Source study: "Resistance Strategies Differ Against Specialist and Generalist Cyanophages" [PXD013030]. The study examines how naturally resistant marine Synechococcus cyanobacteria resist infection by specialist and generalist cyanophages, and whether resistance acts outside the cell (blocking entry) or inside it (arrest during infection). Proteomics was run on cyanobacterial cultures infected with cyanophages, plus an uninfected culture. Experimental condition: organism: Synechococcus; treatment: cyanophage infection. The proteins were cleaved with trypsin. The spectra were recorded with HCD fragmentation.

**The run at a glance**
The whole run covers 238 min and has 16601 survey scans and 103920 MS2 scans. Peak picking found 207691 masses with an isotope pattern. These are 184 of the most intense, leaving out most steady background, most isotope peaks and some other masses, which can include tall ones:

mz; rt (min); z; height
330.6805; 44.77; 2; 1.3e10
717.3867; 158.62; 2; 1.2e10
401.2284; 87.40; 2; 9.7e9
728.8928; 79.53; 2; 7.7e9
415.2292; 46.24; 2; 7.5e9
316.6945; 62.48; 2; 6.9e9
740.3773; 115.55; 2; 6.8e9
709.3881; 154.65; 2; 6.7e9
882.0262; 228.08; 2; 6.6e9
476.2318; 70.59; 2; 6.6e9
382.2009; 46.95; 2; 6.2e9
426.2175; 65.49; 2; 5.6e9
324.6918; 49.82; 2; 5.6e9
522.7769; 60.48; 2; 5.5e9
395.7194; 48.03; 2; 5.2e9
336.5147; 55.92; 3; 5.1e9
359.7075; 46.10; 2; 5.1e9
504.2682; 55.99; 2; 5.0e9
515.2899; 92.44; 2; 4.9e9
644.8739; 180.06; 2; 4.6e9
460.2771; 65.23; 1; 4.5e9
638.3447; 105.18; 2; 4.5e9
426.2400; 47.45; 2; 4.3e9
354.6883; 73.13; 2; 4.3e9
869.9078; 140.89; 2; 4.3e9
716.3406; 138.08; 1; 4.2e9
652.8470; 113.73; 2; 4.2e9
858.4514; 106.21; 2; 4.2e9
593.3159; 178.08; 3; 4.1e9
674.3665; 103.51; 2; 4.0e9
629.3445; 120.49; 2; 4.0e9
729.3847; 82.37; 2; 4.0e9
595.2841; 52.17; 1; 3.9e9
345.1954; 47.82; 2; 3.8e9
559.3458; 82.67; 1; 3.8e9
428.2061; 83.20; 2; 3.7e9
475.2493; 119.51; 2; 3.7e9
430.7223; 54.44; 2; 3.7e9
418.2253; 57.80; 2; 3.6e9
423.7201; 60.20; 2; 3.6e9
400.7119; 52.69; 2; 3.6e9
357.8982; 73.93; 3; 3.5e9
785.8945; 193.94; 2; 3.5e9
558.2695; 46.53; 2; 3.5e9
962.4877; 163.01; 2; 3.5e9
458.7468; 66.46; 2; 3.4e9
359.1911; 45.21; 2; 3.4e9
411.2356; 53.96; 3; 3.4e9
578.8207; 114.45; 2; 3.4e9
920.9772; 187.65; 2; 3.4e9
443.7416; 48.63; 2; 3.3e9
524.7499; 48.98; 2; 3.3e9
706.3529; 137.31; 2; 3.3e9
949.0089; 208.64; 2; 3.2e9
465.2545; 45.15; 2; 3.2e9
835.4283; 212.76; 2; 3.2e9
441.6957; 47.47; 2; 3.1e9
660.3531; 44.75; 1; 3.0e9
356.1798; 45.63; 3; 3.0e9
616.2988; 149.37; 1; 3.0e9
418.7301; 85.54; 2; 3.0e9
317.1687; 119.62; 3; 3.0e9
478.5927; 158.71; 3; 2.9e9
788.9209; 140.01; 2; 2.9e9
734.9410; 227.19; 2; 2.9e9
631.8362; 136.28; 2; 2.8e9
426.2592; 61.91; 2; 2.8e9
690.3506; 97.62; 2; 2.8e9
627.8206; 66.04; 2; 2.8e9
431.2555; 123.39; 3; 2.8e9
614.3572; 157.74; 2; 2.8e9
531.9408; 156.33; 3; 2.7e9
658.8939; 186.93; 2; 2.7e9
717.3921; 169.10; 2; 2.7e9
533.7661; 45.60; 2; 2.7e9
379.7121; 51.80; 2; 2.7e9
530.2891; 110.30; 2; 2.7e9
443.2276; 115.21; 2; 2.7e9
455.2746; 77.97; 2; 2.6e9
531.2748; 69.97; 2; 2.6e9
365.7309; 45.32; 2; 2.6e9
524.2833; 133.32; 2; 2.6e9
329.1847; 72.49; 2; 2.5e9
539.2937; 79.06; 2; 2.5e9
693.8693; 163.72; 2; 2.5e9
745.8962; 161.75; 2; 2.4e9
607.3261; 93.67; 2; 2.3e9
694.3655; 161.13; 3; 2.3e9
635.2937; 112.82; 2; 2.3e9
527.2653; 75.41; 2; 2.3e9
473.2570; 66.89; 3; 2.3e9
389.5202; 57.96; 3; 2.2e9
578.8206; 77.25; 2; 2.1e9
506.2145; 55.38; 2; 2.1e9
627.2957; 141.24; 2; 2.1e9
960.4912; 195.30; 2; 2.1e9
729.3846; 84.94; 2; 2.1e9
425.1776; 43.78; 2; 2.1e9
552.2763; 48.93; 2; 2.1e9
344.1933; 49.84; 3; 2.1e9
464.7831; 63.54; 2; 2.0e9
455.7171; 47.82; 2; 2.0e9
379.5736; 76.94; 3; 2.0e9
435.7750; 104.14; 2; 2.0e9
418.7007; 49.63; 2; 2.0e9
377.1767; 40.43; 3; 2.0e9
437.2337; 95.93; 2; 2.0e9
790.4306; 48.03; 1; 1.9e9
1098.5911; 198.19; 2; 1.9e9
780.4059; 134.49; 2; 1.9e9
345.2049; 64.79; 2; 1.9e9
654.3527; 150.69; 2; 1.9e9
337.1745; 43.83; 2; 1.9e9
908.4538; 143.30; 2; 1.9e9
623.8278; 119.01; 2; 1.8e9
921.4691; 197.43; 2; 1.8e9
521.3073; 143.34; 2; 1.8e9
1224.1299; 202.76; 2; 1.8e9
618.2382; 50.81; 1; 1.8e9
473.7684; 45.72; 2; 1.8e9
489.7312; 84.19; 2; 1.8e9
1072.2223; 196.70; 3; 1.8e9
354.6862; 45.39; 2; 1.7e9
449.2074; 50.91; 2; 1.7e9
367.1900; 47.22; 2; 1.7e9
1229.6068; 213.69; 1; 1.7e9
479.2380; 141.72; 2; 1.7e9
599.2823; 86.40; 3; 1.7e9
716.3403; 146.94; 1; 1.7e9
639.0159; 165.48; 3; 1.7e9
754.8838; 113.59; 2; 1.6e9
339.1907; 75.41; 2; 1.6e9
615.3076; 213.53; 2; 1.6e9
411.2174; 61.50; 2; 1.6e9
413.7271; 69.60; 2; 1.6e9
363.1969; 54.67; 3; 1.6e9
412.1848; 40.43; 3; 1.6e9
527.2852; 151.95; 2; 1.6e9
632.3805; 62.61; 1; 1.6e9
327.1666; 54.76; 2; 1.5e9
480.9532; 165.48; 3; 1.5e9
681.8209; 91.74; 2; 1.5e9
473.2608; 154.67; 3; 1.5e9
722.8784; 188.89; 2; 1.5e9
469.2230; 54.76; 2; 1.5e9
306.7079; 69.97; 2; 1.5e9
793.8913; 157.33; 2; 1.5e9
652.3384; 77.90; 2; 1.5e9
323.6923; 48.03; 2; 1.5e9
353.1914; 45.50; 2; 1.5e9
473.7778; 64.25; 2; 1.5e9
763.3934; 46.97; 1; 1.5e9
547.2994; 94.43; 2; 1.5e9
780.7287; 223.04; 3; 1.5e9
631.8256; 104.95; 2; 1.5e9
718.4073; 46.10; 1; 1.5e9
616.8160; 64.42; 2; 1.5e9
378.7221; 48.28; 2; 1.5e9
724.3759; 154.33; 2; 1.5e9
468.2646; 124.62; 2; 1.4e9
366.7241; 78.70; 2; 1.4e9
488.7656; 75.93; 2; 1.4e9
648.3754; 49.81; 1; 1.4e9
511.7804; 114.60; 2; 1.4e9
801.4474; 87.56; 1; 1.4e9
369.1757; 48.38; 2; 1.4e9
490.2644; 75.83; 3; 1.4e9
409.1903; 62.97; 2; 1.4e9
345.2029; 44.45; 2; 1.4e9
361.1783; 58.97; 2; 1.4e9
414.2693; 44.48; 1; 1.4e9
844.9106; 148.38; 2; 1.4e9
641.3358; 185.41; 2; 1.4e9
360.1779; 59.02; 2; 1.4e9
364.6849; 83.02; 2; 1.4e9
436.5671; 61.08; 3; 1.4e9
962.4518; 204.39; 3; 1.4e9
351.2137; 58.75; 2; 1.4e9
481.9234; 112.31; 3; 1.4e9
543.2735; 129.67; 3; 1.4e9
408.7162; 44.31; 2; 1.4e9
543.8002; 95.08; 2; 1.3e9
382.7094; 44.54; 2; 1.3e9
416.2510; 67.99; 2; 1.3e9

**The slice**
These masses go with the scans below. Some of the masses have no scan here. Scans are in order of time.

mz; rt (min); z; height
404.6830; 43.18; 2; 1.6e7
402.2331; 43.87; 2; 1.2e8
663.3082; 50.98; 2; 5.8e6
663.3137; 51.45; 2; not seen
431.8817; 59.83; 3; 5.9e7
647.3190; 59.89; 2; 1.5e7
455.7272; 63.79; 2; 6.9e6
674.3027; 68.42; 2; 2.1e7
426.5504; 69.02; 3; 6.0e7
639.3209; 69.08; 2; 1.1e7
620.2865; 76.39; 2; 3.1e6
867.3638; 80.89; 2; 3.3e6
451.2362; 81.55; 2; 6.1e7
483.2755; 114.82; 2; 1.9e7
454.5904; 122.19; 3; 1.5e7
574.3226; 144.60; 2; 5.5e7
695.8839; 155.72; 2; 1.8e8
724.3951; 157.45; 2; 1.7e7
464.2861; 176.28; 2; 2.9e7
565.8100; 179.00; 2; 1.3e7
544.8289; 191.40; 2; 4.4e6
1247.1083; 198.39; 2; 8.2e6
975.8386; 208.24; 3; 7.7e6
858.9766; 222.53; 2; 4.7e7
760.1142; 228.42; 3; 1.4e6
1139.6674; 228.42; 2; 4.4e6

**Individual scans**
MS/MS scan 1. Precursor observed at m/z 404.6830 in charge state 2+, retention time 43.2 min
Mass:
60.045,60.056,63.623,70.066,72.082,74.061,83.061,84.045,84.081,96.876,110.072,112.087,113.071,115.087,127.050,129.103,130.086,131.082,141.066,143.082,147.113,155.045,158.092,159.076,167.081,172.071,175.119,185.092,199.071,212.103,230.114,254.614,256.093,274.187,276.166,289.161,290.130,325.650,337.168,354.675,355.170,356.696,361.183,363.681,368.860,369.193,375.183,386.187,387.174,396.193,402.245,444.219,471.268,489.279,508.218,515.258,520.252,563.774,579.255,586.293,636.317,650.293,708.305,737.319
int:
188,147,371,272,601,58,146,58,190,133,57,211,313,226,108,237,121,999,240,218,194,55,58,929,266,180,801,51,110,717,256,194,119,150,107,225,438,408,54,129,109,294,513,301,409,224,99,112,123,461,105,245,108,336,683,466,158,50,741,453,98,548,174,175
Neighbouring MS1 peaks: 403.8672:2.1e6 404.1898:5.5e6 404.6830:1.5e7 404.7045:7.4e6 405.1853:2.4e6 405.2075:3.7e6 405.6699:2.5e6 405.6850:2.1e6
Best hit: ASAAM(+15.99)ADR
Probability correct: 90%
Marked peaks: 60.045 is immonium S; 112.087 is immonium R-NH3; 115.087 is internal AA-CO; 131.082 is a2; 141.066 is b2-H2O; 143.082 is internal AA; 158.092 is y1-NH3; 159.076 is b2; 175.119 is y1; 212.103 is b3-H2O; 230.114 is b3; 254.614 is y4++; 290.130 is y5++; 325.650 is y6++; 361.183 is y3; 444.219 is y4-CH4SO; 508.218 is y4; 515.258 is y5-CH4SO; 579.255 is y5; 586.293 is y6-CH4SO; 650.293 is y6; 737.319 is y7

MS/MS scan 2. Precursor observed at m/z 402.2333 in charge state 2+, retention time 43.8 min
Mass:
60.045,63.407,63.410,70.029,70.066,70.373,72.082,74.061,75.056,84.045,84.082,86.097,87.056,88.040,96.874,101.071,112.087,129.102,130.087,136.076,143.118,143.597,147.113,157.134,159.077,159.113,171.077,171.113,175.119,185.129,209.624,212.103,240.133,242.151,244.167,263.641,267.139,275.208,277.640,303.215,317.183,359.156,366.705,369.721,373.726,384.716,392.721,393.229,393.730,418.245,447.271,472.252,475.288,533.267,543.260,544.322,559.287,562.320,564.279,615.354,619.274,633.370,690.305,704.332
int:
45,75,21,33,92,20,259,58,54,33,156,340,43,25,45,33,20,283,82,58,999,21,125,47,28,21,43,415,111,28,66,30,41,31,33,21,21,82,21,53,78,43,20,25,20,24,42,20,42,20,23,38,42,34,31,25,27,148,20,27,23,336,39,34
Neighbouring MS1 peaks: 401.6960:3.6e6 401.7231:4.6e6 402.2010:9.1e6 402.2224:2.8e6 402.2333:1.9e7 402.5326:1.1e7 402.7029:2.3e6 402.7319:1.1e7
Best hit: GIASAEKK
Probability correct: 90%
Marked peaks: 60.045 is immonium S; 84.045 is immonium E-H2O; 84.082 is immonium K-NH3; 86.097 is immonium L/I; 129.102 is y1-H2O; 130.087 is y1-NH3; 143.118 is a2; 147.113 is y1; 157.134 is internal IA-CO; 159.077 is internal AS; 171.113 is b2; 185.129 is internal IA; 242.151 is b3; 275.208 is y2; 317.183 is y6++; 359.156 is internal ASAE; 373.726 is y7++; 393.229 is prec-H2O++; 475.288 is y4; 562.320 is y5

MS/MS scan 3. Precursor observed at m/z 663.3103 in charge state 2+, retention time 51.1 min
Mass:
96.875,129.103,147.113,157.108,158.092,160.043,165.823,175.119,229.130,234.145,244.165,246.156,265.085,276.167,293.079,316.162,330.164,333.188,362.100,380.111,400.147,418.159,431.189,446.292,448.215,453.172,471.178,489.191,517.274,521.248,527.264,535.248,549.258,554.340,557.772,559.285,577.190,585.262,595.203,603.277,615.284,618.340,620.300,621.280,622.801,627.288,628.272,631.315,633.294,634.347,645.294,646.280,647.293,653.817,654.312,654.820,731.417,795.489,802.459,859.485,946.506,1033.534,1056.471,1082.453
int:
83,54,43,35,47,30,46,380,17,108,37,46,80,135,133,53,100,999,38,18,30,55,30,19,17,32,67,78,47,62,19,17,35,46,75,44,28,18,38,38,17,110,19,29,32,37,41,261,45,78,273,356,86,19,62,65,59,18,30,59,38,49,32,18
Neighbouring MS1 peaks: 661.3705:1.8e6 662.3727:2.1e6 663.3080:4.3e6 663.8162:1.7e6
Best hit: M(+31.99)ESSGAIAM(+15.99)RPK
Probability correct: 90%
Marked peaks: 129.103 is y1-H2O; 147.113 is y1; 244.165 is y2; 265.085 is a2; 293.079 is b2; 362.100 is b3-H2O; 380.111 is b3; 517.274 is y10++; 554.340 is y5-CH4SO; 577.190 is b6-H2O; 595.203 is b6; 618.340 is y5; 631.315 is prec-CH4SO++; 654.312 is prec-H2O++; 731.417 is y6; 802.459 is y7; 859.485 is y8; 946.506 is y9; 1033.534 is y10; 1082.453 is b10

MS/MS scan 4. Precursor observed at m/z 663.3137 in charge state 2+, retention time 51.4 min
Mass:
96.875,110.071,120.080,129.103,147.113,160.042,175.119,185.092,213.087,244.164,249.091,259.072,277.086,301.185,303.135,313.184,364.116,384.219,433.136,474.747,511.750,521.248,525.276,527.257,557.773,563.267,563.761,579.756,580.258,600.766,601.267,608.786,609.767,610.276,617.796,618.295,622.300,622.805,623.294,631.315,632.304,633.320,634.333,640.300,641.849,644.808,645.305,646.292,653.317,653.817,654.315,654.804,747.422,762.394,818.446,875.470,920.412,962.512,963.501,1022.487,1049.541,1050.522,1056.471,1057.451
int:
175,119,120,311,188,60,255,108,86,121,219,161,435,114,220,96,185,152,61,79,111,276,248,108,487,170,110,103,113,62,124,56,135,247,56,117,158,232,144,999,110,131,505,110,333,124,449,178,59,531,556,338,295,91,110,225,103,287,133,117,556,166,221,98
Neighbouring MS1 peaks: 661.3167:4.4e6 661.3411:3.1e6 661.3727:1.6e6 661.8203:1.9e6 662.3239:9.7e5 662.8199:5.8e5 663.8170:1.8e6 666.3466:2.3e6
Best hit: M(+15.99)ESSGAIAM(+31.99)RPK
Probability correct: 85%
Marked peaks: 129.103 is y1-H2O; 147.113 is y1; 213.087 is b2-CH4SO; 244.164 is y2; 249.091 is a2; 259.072 is b2-H2O; 277.086 is b2; 364.116 is b3; 433.136 is b4-H2O; 525.276 is y10++; 631.315 is prec-CH4SO++; 634.333 is y5; 654.315 is prec-H2O++; 654.804 is prec-NH3++; 747.422 is y6; 818.446 is y7; 875.470 is y8; 962.512 is y9; 1049.541 is y10

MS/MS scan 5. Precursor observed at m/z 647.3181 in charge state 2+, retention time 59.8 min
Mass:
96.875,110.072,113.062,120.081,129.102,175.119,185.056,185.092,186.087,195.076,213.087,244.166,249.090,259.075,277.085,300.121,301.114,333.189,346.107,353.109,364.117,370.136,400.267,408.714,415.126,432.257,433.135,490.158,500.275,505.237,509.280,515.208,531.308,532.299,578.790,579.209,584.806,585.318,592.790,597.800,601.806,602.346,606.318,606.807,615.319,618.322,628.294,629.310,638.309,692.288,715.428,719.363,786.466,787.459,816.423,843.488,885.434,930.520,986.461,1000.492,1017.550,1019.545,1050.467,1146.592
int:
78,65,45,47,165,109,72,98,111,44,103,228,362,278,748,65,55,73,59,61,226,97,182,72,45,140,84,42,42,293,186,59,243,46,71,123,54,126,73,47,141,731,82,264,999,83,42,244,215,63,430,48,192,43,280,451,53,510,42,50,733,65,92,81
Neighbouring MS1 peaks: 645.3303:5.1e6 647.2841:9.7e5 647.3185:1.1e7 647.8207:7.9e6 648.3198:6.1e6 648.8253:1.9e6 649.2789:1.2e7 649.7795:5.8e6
Compared with scan 4, this peptide measures about 31.99 Da lighter. Recurring here: scan 4's b2, b3 and y2. Moved by the same mass: that scan's y5 to 602.346, y6 to 715.428, y7 to 786.466, y8 to 843.488, y9 to 930.520.
Best hit: M(+15.99)ESSGAIAMRPK
Probability correct: 99%
Marked peaks: 129.102 is y1-H2O; 213.087 is b2-CH4SO; 244.166 is y2; 249.090 is a2; 259.075 is b2-H2O; 277.085 is b2; 300.121 is b3-CH4SO; 346.107 is b3-H2O; 364.117 is b3; 400.267 is y3; 433.135 is b4-H2O; 490.158 is b5-H2O; 500.275 is y10-H2O++; 509.280 is y10++; 515.208 is b6-CH4SO; 531.308 is y4; 579.209 is b6; 585.318 is y5-NH3; 602.346 is y5; 615.319 is prec-CH4SO++; 628.294 is b7-CH4SO; 638.309 is prec-H2O++; 692.288 is b7; 715.428 is y6; 786.466 is y7; 843.488 is y8; 930.520 is y9; 1017.550 is y10; 1050.467 is b10; 1146.592 is y11

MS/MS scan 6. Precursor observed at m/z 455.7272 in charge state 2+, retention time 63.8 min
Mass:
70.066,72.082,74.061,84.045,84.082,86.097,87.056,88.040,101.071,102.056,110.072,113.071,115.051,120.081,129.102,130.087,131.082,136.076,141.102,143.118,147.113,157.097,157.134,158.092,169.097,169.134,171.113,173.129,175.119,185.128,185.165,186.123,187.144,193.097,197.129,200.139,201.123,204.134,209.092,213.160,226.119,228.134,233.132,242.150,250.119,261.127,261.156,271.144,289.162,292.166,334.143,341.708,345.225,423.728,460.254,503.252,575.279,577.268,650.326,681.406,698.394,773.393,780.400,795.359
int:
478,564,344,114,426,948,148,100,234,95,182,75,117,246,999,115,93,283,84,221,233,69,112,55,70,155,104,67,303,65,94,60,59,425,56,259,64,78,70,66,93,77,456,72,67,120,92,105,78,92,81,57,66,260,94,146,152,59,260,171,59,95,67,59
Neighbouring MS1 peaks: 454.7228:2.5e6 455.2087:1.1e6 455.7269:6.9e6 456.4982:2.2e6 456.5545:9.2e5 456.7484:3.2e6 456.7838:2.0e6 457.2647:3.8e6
Best hit: M(+15.99)LFNQNK
Probability correct: 98%
Marked peaks: 84.045 is immonium Q-NH3; 84.082 is immonium K-NH3; 86.097 is immonium L/I; 87.056 is immonium N; 101.071 is immonium Q; 120.081 is immonium F; 129.102 is y1-H2O; 130.087 is y1-NH3; 147.113 is y1; 197.129 is b2-CH4SO; 233.132 is a2; 261.127 is b2; 261.156 is y2; 423.728 is prec-CH4SO++; 650.326 is y5

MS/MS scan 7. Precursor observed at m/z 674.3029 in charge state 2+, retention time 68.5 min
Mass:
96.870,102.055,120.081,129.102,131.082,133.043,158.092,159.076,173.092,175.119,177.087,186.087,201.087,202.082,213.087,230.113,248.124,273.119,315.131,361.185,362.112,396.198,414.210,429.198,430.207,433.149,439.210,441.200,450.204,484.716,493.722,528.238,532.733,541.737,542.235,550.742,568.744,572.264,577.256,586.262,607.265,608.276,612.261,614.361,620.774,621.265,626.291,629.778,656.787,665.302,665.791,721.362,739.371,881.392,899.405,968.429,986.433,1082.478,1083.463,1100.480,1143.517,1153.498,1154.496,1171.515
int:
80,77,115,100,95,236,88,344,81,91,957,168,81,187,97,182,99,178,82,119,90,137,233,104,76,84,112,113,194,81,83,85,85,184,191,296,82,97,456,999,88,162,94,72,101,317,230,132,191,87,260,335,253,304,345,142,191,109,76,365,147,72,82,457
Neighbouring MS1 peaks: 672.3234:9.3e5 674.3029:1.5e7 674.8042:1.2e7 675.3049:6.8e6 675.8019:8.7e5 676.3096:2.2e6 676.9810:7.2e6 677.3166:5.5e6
Best hit: EAGRPDLC(+57.02)SNASA
Probability correct: 99%
Marked peaks: 102.055 is a1; 133.043 is immonium C(cam); 158.092 is internal NA-CO; 159.076 is y2-H2O; 173.092 is a2; 177.087 is y2; 186.087 is internal NA; 201.087 is b2; 202.082 is internal SN; 213.087 is internal PD; 230.113 is a3; 248.124 is y3; 273.119 is internal SNA; 361.185 is b7-H2O++; 362.112 is internal C(+57.02)SN; 396.198 is b4-H2O; 414.210 is b4; 433.149 is internal C(+57.02)SNA; 441.200 is b8-H2O++; 450.204 is b8++; 484.716 is b9-H2O++; 493.722 is b9++; 541.737 is b10-H2O++; 542.235 is b10-NH3++; 550.742 is b10++; 577.256 is b11-H2O++; 586.262 is b11++; 608.276 is b6-H2O; 620.774 is b12-H2O++; 621.265 is b12-NH3++; 626.291 is b6; 629.778 is b12++; 665.302 is prec-H2O++; 665.791 is prec-NH3++; 721.362 is b7-H2O; 739.371 is b7; 881.392 is b8-H2O; 899.405 is b8; 968.429 is b9-H2O; 986.433 is b9; 1082.478 is b10-H2O; 1100.480 is b10; 1143.517 is a11; 1153.498 is b11-H2O; 1154.496 is b11-NH3; 1171.515 is b11

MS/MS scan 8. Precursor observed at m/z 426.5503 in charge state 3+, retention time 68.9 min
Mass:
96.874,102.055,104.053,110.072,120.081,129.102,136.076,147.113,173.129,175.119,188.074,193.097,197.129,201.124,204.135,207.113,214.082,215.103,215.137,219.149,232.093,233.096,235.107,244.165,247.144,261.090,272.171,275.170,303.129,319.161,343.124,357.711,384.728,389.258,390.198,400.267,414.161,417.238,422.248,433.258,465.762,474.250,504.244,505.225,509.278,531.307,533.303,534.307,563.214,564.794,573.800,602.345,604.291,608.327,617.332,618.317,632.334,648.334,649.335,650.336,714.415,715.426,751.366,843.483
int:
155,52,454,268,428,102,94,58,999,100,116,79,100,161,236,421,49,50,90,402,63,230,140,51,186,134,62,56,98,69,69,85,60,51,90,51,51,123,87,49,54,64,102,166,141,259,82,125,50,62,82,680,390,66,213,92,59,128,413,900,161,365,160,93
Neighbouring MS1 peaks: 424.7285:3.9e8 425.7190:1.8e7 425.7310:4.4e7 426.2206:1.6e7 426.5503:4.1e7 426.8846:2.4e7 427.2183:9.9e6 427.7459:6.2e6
Relative to scan 5, the neutral mass is about 15.99 Da lighter. Recurring here: scan 5's y2, y3, y4, y5, y6, y8 and y10++. Shifted by that mass: that scan's b2 to 261.090, b6 to 563.214.
Best hit: MESSGAIAMRPK
Probability correct: 99%
Marked peaks: 102.055 is immonium E; 104.053 is immonium M; 129.102 is y1-H2O; 147.113 is y1; 214.082 is internal SSG-H2O; 232.093 is internal SSG; 233.096 is a2; 244.165 is y2; 261.090 is b2; 303.129 is internal SSGA; 400.267 is y3; 422.248 is y8++; 465.762 is y9++; 509.278 is y10++; 531.307 is y4; 563.214 is b6; 564.794 is y11-H2O++; 573.800 is y11++; 602.345 is y5; 715.426 is y6; 843.483 is y8

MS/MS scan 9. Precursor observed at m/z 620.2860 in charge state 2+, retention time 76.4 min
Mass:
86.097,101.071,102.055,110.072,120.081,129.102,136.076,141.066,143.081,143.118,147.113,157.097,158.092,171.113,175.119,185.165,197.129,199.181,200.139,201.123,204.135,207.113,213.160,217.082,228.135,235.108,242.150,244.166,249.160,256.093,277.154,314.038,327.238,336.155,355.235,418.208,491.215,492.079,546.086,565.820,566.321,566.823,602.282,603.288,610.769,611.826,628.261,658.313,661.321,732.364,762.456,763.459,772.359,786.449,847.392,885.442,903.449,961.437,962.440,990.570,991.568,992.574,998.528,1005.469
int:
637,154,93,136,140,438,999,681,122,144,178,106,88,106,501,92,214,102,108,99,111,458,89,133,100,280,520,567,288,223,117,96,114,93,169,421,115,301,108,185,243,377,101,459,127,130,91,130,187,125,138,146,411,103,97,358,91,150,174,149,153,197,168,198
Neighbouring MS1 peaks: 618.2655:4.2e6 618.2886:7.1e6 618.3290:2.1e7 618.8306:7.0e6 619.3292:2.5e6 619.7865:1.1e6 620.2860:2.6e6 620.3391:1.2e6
Best hit: YATLYHQQES
Probability correct: 99%
Marked peaks: 86.097 is immonium L/I; 101.071 is immonium Q; 102.055 is immonium E; 110.072 is immonium H; 136.076 is immonium Y; 207.113 is a2; 217.082 is y2-H2O; 235.108 is b2; 336.155 is b3; 491.215 is y4; 628.261 is y5; 1005.469 is b8

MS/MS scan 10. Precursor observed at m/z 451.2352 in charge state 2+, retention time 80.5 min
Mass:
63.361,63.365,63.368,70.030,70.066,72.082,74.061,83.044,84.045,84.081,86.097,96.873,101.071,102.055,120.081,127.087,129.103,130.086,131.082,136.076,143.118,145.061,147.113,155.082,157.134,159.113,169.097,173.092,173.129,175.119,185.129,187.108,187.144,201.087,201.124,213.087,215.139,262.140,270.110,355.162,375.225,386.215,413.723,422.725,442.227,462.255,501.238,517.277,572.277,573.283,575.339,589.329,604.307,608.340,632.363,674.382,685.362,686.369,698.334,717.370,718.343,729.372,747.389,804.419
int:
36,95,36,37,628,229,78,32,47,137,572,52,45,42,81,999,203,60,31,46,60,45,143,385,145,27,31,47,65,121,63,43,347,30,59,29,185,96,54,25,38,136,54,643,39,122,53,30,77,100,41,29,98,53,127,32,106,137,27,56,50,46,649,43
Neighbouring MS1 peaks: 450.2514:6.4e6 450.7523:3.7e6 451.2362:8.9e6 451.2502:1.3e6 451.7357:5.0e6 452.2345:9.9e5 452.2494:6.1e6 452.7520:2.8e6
Best hit: GPN(+0.98)GLSLDK
Probability correct: 99%
Marked peaks: 70.066 is immonium P; 84.081 is immonium K-NH3; 86.097 is immonium L/I; 127.087 is a2; 129.103 is y1-H2O; 130.086 is y1-NH3; 147.113 is y1; 155.082 is b2; 173.129 is internal LS-CO; 201.124 is internal LS; 213.087 is internal PN(+0.98); 262.140 is y2; 270.110 is b3; 375.225 is y3; 413.723 is y8-H2O++; 422.725 is y8++; 442.227 is prec-H2O++; 462.255 is y4; 575.339 is y5; 632.363 is y6; 729.372 is y7-H2O; 747.389 is y7

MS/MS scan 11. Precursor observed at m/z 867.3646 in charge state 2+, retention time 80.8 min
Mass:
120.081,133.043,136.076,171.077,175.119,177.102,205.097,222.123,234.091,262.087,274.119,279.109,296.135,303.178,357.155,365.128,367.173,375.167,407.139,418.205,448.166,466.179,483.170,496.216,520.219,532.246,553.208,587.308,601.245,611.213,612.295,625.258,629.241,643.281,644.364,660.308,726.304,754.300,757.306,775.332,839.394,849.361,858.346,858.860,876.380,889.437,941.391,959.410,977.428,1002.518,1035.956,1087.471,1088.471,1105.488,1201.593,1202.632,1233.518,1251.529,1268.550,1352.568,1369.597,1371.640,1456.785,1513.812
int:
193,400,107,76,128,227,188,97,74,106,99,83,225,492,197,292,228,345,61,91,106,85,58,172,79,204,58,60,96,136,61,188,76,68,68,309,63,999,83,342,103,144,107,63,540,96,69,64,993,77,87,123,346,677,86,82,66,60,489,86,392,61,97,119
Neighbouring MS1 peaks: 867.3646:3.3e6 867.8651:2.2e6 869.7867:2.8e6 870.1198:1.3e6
Best hit: GFC(+57.02)TYQTTDQNDQR
Probability correct: 99%
Marked peaks: 120.081 is immonium F; 133.043 is immonium C(cam); 136.076 is immonium Y; 175.119 is y1; 177.102 is a2; 205.097 is b2; 234.091 is internal C(+57.02)T-CO; 262.087 is internal C(+57.02)T; 303.178 is y2; 365.128 is b3; 418.205 is y3; 448.166 is b4-H2O; 466.179 is b4; 532.246 is y4; 553.208 is internal C(+57.02)TYQ; 601.245 is a5; 629.241 is b5; 643.281 is y5-NH3; 660.308 is y5; 775.332 is y6; 858.346 is b7; 876.380 is y7; 941.391 is b8-H2O; 977.428 is y8; 1087.471 is y9-H2O; 1105.488 is y9; 1251.529 is y10-NH3; 1268.550 is y10; 1352.568 is y11-NH3; 1369.597 is y11

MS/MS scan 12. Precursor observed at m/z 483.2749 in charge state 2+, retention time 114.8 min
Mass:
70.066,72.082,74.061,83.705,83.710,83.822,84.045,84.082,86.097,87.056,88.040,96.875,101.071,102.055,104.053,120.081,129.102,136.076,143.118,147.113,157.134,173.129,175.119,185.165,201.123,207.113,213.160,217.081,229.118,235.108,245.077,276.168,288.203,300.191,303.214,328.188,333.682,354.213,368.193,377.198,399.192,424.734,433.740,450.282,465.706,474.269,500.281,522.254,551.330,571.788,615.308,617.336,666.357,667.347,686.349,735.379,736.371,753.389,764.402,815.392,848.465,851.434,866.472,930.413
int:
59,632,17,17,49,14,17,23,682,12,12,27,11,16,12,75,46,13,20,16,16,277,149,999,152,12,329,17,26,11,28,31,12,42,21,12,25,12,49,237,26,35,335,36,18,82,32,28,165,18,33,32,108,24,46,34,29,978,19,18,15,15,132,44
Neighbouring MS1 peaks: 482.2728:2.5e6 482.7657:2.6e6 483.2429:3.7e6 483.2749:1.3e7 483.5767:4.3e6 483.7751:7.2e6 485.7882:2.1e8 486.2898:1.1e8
Best hit: VLSDTFKR
Probability correct: 99%
Marked peaks: 72.082 is immonium V; 74.061 is immonium T; 84.082 is immonium K-NH3; 86.097 is immonium L/I; 88.040 is immonium D; 120.081 is immonium F; 173.129 is internal LS-CO; 175.119 is y1; 185.165 is a2; 201.123 is internal LS; 213.160 is b2; 217.081 is internal DT; 276.168 is y4++; 300.191 is b3; 303.214 is y2; 333.682 is y5++; 368.193 is y6-H2O++; 377.198 is y6++; 424.734 is y7-H2O++; 433.740 is y7++; 450.282 is y3; 474.269 is prec-H2O++; 551.330 is y4; 666.357 is y5; 735.379 is y6-H2O; 753.389 is y6; 848.465 is y7-H2O; 866.472 is y7

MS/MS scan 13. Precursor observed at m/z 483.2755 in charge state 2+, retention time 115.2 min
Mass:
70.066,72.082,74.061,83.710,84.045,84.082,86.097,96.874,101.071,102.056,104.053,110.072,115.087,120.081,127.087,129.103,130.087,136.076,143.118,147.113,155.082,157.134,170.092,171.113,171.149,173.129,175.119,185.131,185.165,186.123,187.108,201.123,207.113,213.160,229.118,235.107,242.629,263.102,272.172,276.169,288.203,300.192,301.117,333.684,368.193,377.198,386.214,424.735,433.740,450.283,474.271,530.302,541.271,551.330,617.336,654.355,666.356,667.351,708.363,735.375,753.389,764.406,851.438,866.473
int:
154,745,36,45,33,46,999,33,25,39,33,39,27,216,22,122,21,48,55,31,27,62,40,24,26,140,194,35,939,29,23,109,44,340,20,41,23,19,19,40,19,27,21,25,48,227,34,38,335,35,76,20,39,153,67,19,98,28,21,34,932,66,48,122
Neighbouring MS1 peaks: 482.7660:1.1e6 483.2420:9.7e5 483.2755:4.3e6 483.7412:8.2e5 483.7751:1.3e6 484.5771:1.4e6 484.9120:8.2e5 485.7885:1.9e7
Same precursor as scan 12 and at about the same time. Shared peaks include that scan's y4, y4++, y5, y5++, y6, y6++, y7 and y7++.
Best hit: VLSDTFKR
Probability correct: 99%
Marked peaks: 72.082 is immonium V; 74.061 is immonium T; 84.082 is immonium K-NH3; 86.097 is immonium L/I; 120.081 is immonium F; 173.129 is internal LS-CO; 175.119 is y1; 185.165 is a2; 201.123 is internal LS; 213.160 is b2; 276.169 is y4++; 300.192 is b3; 333.684 is y5++; 368.193 is y6-H2O++; 377.198 is y6++; 424.735 is y7-H2O++; 433.740 is y7++; 450.283 is y3; 474.271 is prec-H2O++; 551.330 is y4; 666.356 is y5; 735.375 is y6-H2O; 753.389 is y6; 866.473 is y7

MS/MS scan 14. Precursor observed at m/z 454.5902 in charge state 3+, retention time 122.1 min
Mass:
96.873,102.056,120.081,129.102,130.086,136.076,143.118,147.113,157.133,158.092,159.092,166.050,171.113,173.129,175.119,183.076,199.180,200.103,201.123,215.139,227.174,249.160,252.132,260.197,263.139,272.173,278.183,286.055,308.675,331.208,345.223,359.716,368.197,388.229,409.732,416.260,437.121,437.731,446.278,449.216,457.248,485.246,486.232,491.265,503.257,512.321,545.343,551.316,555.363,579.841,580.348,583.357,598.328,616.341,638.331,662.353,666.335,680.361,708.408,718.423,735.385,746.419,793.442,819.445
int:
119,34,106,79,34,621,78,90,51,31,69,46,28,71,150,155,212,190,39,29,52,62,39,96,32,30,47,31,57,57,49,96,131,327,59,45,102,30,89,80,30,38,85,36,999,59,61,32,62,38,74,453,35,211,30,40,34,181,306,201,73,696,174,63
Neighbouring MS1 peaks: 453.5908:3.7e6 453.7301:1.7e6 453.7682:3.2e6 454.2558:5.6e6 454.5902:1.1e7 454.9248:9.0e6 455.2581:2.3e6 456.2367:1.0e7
Best hit: LRELAYLN(+0.98)GGVR
Probability correct: 99%
Marked peaks: 102.056 is immonium E; 136.076 is immonium Y; 158.092 is y1-NH3; 175.119 is y1; 252.132 is y5++; 308.675 is y6++; 331.208 is y3; 388.229 is y4; 486.232 is y5-NH3; 503.257 is y5; 512.321 is b4; 555.363 is a5; 583.357 is b5; 616.341 is y6; 718.423 is a6; 746.419 is b6

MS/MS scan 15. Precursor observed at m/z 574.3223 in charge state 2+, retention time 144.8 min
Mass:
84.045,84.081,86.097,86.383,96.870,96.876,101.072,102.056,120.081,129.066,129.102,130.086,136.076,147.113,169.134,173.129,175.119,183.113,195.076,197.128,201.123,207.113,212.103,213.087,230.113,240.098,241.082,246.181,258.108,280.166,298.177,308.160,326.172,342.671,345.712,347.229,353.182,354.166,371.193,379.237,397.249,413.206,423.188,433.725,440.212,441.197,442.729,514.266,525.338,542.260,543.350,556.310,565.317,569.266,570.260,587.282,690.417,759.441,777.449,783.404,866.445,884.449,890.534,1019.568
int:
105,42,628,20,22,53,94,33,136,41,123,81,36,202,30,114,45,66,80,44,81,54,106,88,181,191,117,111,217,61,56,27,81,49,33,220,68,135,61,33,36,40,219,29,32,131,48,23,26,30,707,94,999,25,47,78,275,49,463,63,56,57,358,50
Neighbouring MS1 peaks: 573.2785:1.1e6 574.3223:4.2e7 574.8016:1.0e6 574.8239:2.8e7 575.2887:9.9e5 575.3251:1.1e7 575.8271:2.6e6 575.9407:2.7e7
Best hit: QELSFPVTVK
Probability correct: 99%
Marked peaks: 84.045 is immonium E-H2O; 84.081 is immonium K-NH3; 86.097 is immonium L/I; 101.072 is a1; 102.056 is immonium E; 120.081 is immonium F; 129.102 is y1-H2O; 130.086 is y1-NH3; 147.113 is y1; 169.134 is internal PV-CO; 173.129 is internal LS-CO; 183.113 is internal LS-H2O; 197.128 is internal PV; 201.123 is internal LS; 230.113 is a2; 240.098 is b2-H2O; 241.082 is b2-NH3; 246.181 is y2; 258.108 is b2; 280.166 is internal PVT-H2O; 298.177 is internal PVT; 345.712 is y6++; 347.229 is y3; 353.182 is b3-H2O; 354.166 is b3-NH3; 371.193 is b3; 440.212 is b4-H2O; 441.197 is b4-NH3; 525.338 is y5-H2O; 543.350 is y5; 565.317 is prec-H2O++; 587.282 is b5-H2O; 690.417 is y6; 759.441 is y7-H2O; 777.449 is y7; 783.404 is b7-H2O; 884.449 is b8-H2O; 890.534 is y8; 1019.568 is y9

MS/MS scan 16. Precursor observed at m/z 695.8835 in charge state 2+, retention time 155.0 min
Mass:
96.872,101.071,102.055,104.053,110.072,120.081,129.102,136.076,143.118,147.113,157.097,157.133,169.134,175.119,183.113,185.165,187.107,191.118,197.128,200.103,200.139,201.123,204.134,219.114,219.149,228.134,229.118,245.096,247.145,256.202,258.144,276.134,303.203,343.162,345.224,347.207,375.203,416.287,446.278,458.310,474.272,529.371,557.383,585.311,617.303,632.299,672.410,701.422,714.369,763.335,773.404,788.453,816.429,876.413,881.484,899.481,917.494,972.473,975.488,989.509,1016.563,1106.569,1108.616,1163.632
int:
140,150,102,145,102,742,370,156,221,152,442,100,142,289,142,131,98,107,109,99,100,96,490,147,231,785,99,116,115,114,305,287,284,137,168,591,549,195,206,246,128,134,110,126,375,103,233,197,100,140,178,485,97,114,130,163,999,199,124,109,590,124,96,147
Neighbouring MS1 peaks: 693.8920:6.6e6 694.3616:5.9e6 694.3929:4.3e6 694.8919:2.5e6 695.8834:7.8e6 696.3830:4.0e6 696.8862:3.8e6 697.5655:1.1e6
Best hit: VGAFVESGDILVGK
Probability correct: 99%
Marked peaks: 102.055 is immonium E; 120.081 is immonium F; 129.102 is a2; 147.113 is y1; 157.097 is b2; 187.107 is y2-NH3; 191.118 is internal AF-CO; 200.139 is a3; 201.123 is internal VE-CO; 204.134 is y2; 219.114 is internal AF; 219.149 is internal FV-CO; 228.134 is b3; 229.118 is internal VE; 247.145 is internal FV; 276.134 is internal GAF; 303.203 is y3; 347.207 is a4; 375.203 is b4; 416.287 is y4; 446.278 is a5; 474.272 is b5; 529.371 is y5; 701.422 is y7; 788.453 is y8; 899.481 is y9-H2O; 917.494 is y9; 975.488 is b10; 1016.563 is y10; 1163.632 is y11

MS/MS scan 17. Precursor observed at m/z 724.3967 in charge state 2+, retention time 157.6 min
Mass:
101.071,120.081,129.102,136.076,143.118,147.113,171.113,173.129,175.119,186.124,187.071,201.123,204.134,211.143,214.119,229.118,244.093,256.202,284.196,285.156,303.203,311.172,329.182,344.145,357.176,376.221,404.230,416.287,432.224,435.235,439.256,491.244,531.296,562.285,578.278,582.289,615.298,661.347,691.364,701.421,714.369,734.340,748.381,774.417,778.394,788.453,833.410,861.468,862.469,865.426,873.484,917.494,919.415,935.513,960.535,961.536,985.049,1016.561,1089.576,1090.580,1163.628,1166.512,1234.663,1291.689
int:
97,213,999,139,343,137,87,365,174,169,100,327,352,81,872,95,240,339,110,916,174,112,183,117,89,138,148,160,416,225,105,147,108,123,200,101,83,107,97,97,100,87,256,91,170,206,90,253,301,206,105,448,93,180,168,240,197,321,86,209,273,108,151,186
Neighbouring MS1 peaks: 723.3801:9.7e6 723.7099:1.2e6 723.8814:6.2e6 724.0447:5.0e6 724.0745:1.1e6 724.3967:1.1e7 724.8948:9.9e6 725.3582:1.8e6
Relative to scan 16, this peptide measures about 57.03 Da heavier. The peaks in common include that scan's y2, y3, y4, y7, y8, y9, y10 and y11. Moved by the same mass: that scan's b2 to 214.119, b3 to 285.156, b4 to 432.224, b5 to 531.296.
Best hit: (+57.02)-VGAFVESGDILVGK
Probability correct: 90%
Marked peaks: 120.081 is immonium F; 129.102 is a1; 147.113 is y1; 186.124 is a2; 201.123 is internal VE-CO; 204.134 is y2; 214.119 is b2; 229.118 is internal VE; 285.156 is b3; 303.203 is y3; 404.230 is a4; 416.287 is y4; 432.224 is b4; 531.296 is b5; 701.421 is y7; 788.453 is y8; 917.494 is y9; 919.415 is b9; 1016.561 is y10; 1163.628 is y11; 1234.663 is y12; 1291.689 is y13

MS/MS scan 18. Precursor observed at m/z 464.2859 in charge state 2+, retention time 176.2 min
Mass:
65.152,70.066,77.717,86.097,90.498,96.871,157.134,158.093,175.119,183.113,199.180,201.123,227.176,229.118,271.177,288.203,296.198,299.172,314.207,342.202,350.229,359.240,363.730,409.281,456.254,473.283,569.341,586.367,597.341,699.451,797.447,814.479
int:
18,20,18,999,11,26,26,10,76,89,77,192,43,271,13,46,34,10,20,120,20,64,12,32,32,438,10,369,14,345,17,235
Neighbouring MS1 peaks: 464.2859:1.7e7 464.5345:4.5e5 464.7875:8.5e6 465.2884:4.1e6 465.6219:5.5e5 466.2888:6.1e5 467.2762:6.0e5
Best hit: LDLLNALR
Probability correct: 99%
Marked peaks: 86.097 is immonium L/I; 158.093 is y1-NH3; 175.119 is y1; 199.180 is internal LL-CO; 201.123 is a2; 227.176 is internal LL; 229.118 is b2; 271.177 is y2-NH3; 288.203 is y2; 299.172 is internal LNA; 314.207 is a3; 342.202 is b3; 350.229 is y6++; 359.240 is y3; 456.254 is y4-NH3; 473.283 is y4; 569.341 is y5-NH3; 586.367 is y5; 699.451 is y6; 797.447 is y7-NH3; 814.479 is y7

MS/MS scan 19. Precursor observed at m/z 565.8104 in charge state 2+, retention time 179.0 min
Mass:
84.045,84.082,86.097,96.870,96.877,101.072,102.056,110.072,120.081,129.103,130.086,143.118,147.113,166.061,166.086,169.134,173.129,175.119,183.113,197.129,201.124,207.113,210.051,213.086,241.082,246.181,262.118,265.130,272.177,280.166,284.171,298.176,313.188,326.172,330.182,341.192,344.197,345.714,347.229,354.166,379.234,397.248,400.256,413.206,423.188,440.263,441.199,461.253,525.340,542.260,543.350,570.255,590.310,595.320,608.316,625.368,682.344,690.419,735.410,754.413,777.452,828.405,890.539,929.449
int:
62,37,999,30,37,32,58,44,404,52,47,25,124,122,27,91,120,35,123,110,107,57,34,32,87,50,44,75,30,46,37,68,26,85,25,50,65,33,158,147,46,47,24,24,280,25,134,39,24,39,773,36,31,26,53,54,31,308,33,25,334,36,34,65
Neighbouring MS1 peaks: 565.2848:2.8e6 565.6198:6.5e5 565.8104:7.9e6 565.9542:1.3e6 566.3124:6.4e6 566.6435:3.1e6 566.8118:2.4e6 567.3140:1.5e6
Compared with scan 15, this peptide measures about 17.02 Da lighter. Shared peaks include scan 15's y1, y2, y3, y5, y6, y6++, y7 and y8. Shifted by that mass: scan 15's b2 to 241.082, b3 to 354.166.
Best hit: (-17.03)-QELSFPVTVK
Probability correct: 99%
Marked peaks: 84.045 is a1; 84.082 is immonium K-NH3; 86.097 is immonium L/I; 101.072 is immonium Q; 102.056 is immonium E; 120.081 is immonium F; 129.103 is y1-H2O; 130.086 is y1-NH3; 147.113 is y1; 169.134 is internal PV-CO; 173.129 is internal LS-CO; 183.113 is internal LS-H2O; 197.129 is internal PV; 201.124 is internal LS; 213.086 is a2; 241.082 is b2; 246.181 is y2; 272.177 is y5++; 280.166 is internal PVT-H2O; 298.176 is internal PVT; 326.172 is a3; 344.197 is internal FPV; 345.714 is y6++; 347.229 is y3; 354.166 is b3; 397.248 is internal PVTV; 413.206 is a4; 423.188 is b4-H2O; 441.199 is b4; 525.340 is y5-H2O; 543.350 is y5; 570.255 is b5-H2O; 690.419 is y6; 777.452 is y7; 890.539 is y8

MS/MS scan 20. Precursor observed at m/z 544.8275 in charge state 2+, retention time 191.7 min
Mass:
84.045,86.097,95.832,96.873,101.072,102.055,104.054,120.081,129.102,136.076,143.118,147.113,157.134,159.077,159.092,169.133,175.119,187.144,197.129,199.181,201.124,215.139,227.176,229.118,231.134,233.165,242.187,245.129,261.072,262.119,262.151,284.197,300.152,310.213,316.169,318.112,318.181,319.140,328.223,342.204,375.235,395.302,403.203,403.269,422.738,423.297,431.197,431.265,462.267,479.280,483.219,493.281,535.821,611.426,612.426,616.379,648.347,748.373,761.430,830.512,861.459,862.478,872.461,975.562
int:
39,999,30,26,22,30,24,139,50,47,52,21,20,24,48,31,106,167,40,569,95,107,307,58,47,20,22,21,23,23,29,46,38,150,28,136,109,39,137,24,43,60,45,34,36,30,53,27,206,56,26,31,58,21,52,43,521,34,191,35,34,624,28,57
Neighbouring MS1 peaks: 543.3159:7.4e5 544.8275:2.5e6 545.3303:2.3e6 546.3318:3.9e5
Best hit: LLTLWSLSR
Probability correct: 99%
Marked peaks: 86.097 is immonium L/I; 159.092 is immonium W; 175.119 is y1; 187.144 is internal LT-CO; 197.129 is internal LT-H2O; 199.181 is a2; 201.124 is internal SL; 215.139 is internal LT; 227.176 is b2; 262.151 is y2; 310.213 is b3-H2O; 328.223 is b3; 375.235 is y3; 422.738 is y7-H2O++; 423.297 is b4-H2O; 462.267 is y4; 479.280 is y8-H2O++; 535.821 is prec-H2O++; 648.347 is y5; 761.430 is y6; 862.478 is y7; 975.562 is y8

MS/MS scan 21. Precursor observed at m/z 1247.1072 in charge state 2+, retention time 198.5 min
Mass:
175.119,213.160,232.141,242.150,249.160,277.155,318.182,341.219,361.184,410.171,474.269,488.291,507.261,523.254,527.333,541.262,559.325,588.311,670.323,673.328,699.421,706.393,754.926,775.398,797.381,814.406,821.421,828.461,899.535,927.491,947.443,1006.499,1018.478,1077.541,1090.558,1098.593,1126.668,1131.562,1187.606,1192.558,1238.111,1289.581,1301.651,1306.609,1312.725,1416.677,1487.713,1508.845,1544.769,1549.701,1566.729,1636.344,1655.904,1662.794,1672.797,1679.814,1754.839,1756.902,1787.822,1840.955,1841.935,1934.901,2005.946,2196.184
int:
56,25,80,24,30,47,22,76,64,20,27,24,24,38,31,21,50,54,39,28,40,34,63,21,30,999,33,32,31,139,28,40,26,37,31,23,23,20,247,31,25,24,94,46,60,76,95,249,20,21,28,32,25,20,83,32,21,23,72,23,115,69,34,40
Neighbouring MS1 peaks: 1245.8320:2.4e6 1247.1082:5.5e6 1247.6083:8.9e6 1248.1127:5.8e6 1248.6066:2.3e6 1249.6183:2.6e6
Best hit: VLQFAFDGQADNPYLPENIEGR
Probability correct: 99%
Marked peaks: 175.119 is y1; 213.160 is b2; 232.141 is y2; 242.150 is internal LQ; 249.160 is internal YL-CO; 277.155 is internal YL; 341.219 is b3; 361.184 is y3; 474.269 is y4; 488.291 is b4; 559.325 is b5; 588.311 is y5; 706.393 is b6; 797.381 is y7-NH3; 814.406 is y7; 821.421 is b7; 927.491 is y8; 1006.499 is b9; 1077.541 is b10; 1090.558 is y9; 1187.606 is y10; 1192.558 is b11; 1238.111 is prec-H2O++; 1289.581 is b12-NH3; 1301.651 is y11; 1306.609 is b12; 1416.677 is y12; 1487.713 is y13; 1549.701 is b14-NH3; 1566.729 is b14; 1662.794 is b15-NH3; 1672.797 is y15; 1679.814 is b15; 1787.822 is y16; 1934.901 is y17

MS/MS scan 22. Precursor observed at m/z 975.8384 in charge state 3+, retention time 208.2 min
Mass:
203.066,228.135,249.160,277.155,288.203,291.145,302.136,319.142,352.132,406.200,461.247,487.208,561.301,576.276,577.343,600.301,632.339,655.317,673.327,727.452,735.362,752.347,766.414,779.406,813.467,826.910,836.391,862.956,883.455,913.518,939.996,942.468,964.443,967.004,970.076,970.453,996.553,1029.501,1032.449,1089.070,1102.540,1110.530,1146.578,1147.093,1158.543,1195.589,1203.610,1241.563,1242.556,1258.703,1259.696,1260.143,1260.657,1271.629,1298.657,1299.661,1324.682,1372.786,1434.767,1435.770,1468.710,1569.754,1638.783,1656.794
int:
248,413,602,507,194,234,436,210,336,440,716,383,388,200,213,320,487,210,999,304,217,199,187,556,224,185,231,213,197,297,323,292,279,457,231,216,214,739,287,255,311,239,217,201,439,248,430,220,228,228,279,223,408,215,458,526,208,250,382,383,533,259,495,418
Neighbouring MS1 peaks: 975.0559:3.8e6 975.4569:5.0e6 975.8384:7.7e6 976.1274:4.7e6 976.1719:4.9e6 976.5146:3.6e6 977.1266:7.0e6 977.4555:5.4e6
Best hit: LYEINDGQILIDDNDISKVDLYSLR selected as M+1
Probability correct: 90%
Marked peaks: 249.160 is a2; 277.155 is b2; 288.203 is y2; 406.200 is b3; 766.414 is y6; 826.910 is y14++; 883.455 is y15++; 939.996 is y16++; 996.553 is y17++; 1029.501 is b9-NH3; 1089.070 is y19++; 1146.578 is y20++; 1203.610 is y21++; 1260.143 is y22++; 1324.682 is y23++

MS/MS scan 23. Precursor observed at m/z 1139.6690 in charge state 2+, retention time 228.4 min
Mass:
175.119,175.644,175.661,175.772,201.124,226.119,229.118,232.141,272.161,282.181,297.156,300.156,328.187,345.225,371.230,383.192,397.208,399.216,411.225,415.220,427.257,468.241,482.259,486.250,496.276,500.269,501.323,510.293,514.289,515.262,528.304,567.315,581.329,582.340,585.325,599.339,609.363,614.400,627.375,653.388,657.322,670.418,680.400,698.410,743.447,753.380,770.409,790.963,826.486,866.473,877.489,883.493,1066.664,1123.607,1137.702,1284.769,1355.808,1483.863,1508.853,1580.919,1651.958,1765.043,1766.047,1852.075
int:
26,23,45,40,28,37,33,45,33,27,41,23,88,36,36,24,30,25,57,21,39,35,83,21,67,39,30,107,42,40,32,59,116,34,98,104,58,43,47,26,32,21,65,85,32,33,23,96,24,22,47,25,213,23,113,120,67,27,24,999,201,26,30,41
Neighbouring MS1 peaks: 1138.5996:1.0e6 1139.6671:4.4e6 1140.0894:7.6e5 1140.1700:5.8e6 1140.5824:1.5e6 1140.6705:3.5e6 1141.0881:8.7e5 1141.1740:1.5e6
Best hit: LDVVSLAPQAFAPLLELGVIGR
Probability correct: 99%
Marked peaks: 175.119 is y1; 201.124 is a2; 226.119 is internal PQ; 229.118 is b2; 232.141 is y2; 272.161 is internal SLA; 282.181 is internal LAP; 297.156 is internal APQ; 300.156 is internal ELG; 328.187 is b3; 345.225 is y3; 371.230 is internal VSLA; 427.257 is b4; 496.276 is b5-H2O; 514.289 is b5; 515.262 is internal PQAFA; 609.363 is b6-H2O; 614.400 is y6; 627.375 is b6; 670.418 is a7; 680.400 is b7-H2O; 698.410 is b7; 743.447 is y7; 790.963 is y15++; 826.486 is y16++; 1066.664 is y10; 1137.702 is y11; 1284.769 is y12; 1355.808 is y13; 1483.863 is y14; 1580.919 is y15; 1651.958 is y16; 1765.043 is y17; 1766.047 is y17 13C; 1852.075 is y18

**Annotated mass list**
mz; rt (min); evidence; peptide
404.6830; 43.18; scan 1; ASAAM(+15.99)ADR
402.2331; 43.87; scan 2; GIASAEKK
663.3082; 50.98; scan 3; M(+31.99)ESSGAIAM(+15.99)RPK
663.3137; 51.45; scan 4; M(+15.99)ESSGAIAM(+31.99)RPK
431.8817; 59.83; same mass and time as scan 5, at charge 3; M(+15.99)ESSGAIAMRPK
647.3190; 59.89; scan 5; M(+15.99)ESSGAIAMRPK
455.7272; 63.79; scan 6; M(+15.99)LFNQNK
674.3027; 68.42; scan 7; EAGRPDLC(+57.02)SNASA
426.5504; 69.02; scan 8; MESSGAIAMRPK
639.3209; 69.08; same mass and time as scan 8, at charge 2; MESSGAIAMRPK
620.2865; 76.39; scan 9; YATLYHQQES
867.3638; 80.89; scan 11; GFC(+57.02)TYQTTDQNDQR
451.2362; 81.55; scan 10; GPN(+0.98)GLSLDK
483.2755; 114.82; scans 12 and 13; VLSDTFKR
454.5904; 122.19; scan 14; LRELAYLN(+0.98)GGVR
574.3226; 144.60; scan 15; QELSFPVTVK
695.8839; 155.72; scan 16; VGAFVESGDILVGK
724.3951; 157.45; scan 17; (+57.02)-VGAFVESGDILVGK
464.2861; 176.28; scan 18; LDLLNALR
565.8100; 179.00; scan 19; (-17.03)-QELSFPVTVK
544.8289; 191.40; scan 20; LLTLWSLSR
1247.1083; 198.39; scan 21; VLQFAFDGQADNPYLPENIEGR
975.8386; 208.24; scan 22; LYEINDGQILIDDNDISKVDLYSLR selected as M+1
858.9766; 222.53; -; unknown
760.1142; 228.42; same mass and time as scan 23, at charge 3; LDVVSLAPQAFAPLLELGVIGR
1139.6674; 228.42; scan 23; LDVVSLAPQAFAPLLELGVIGR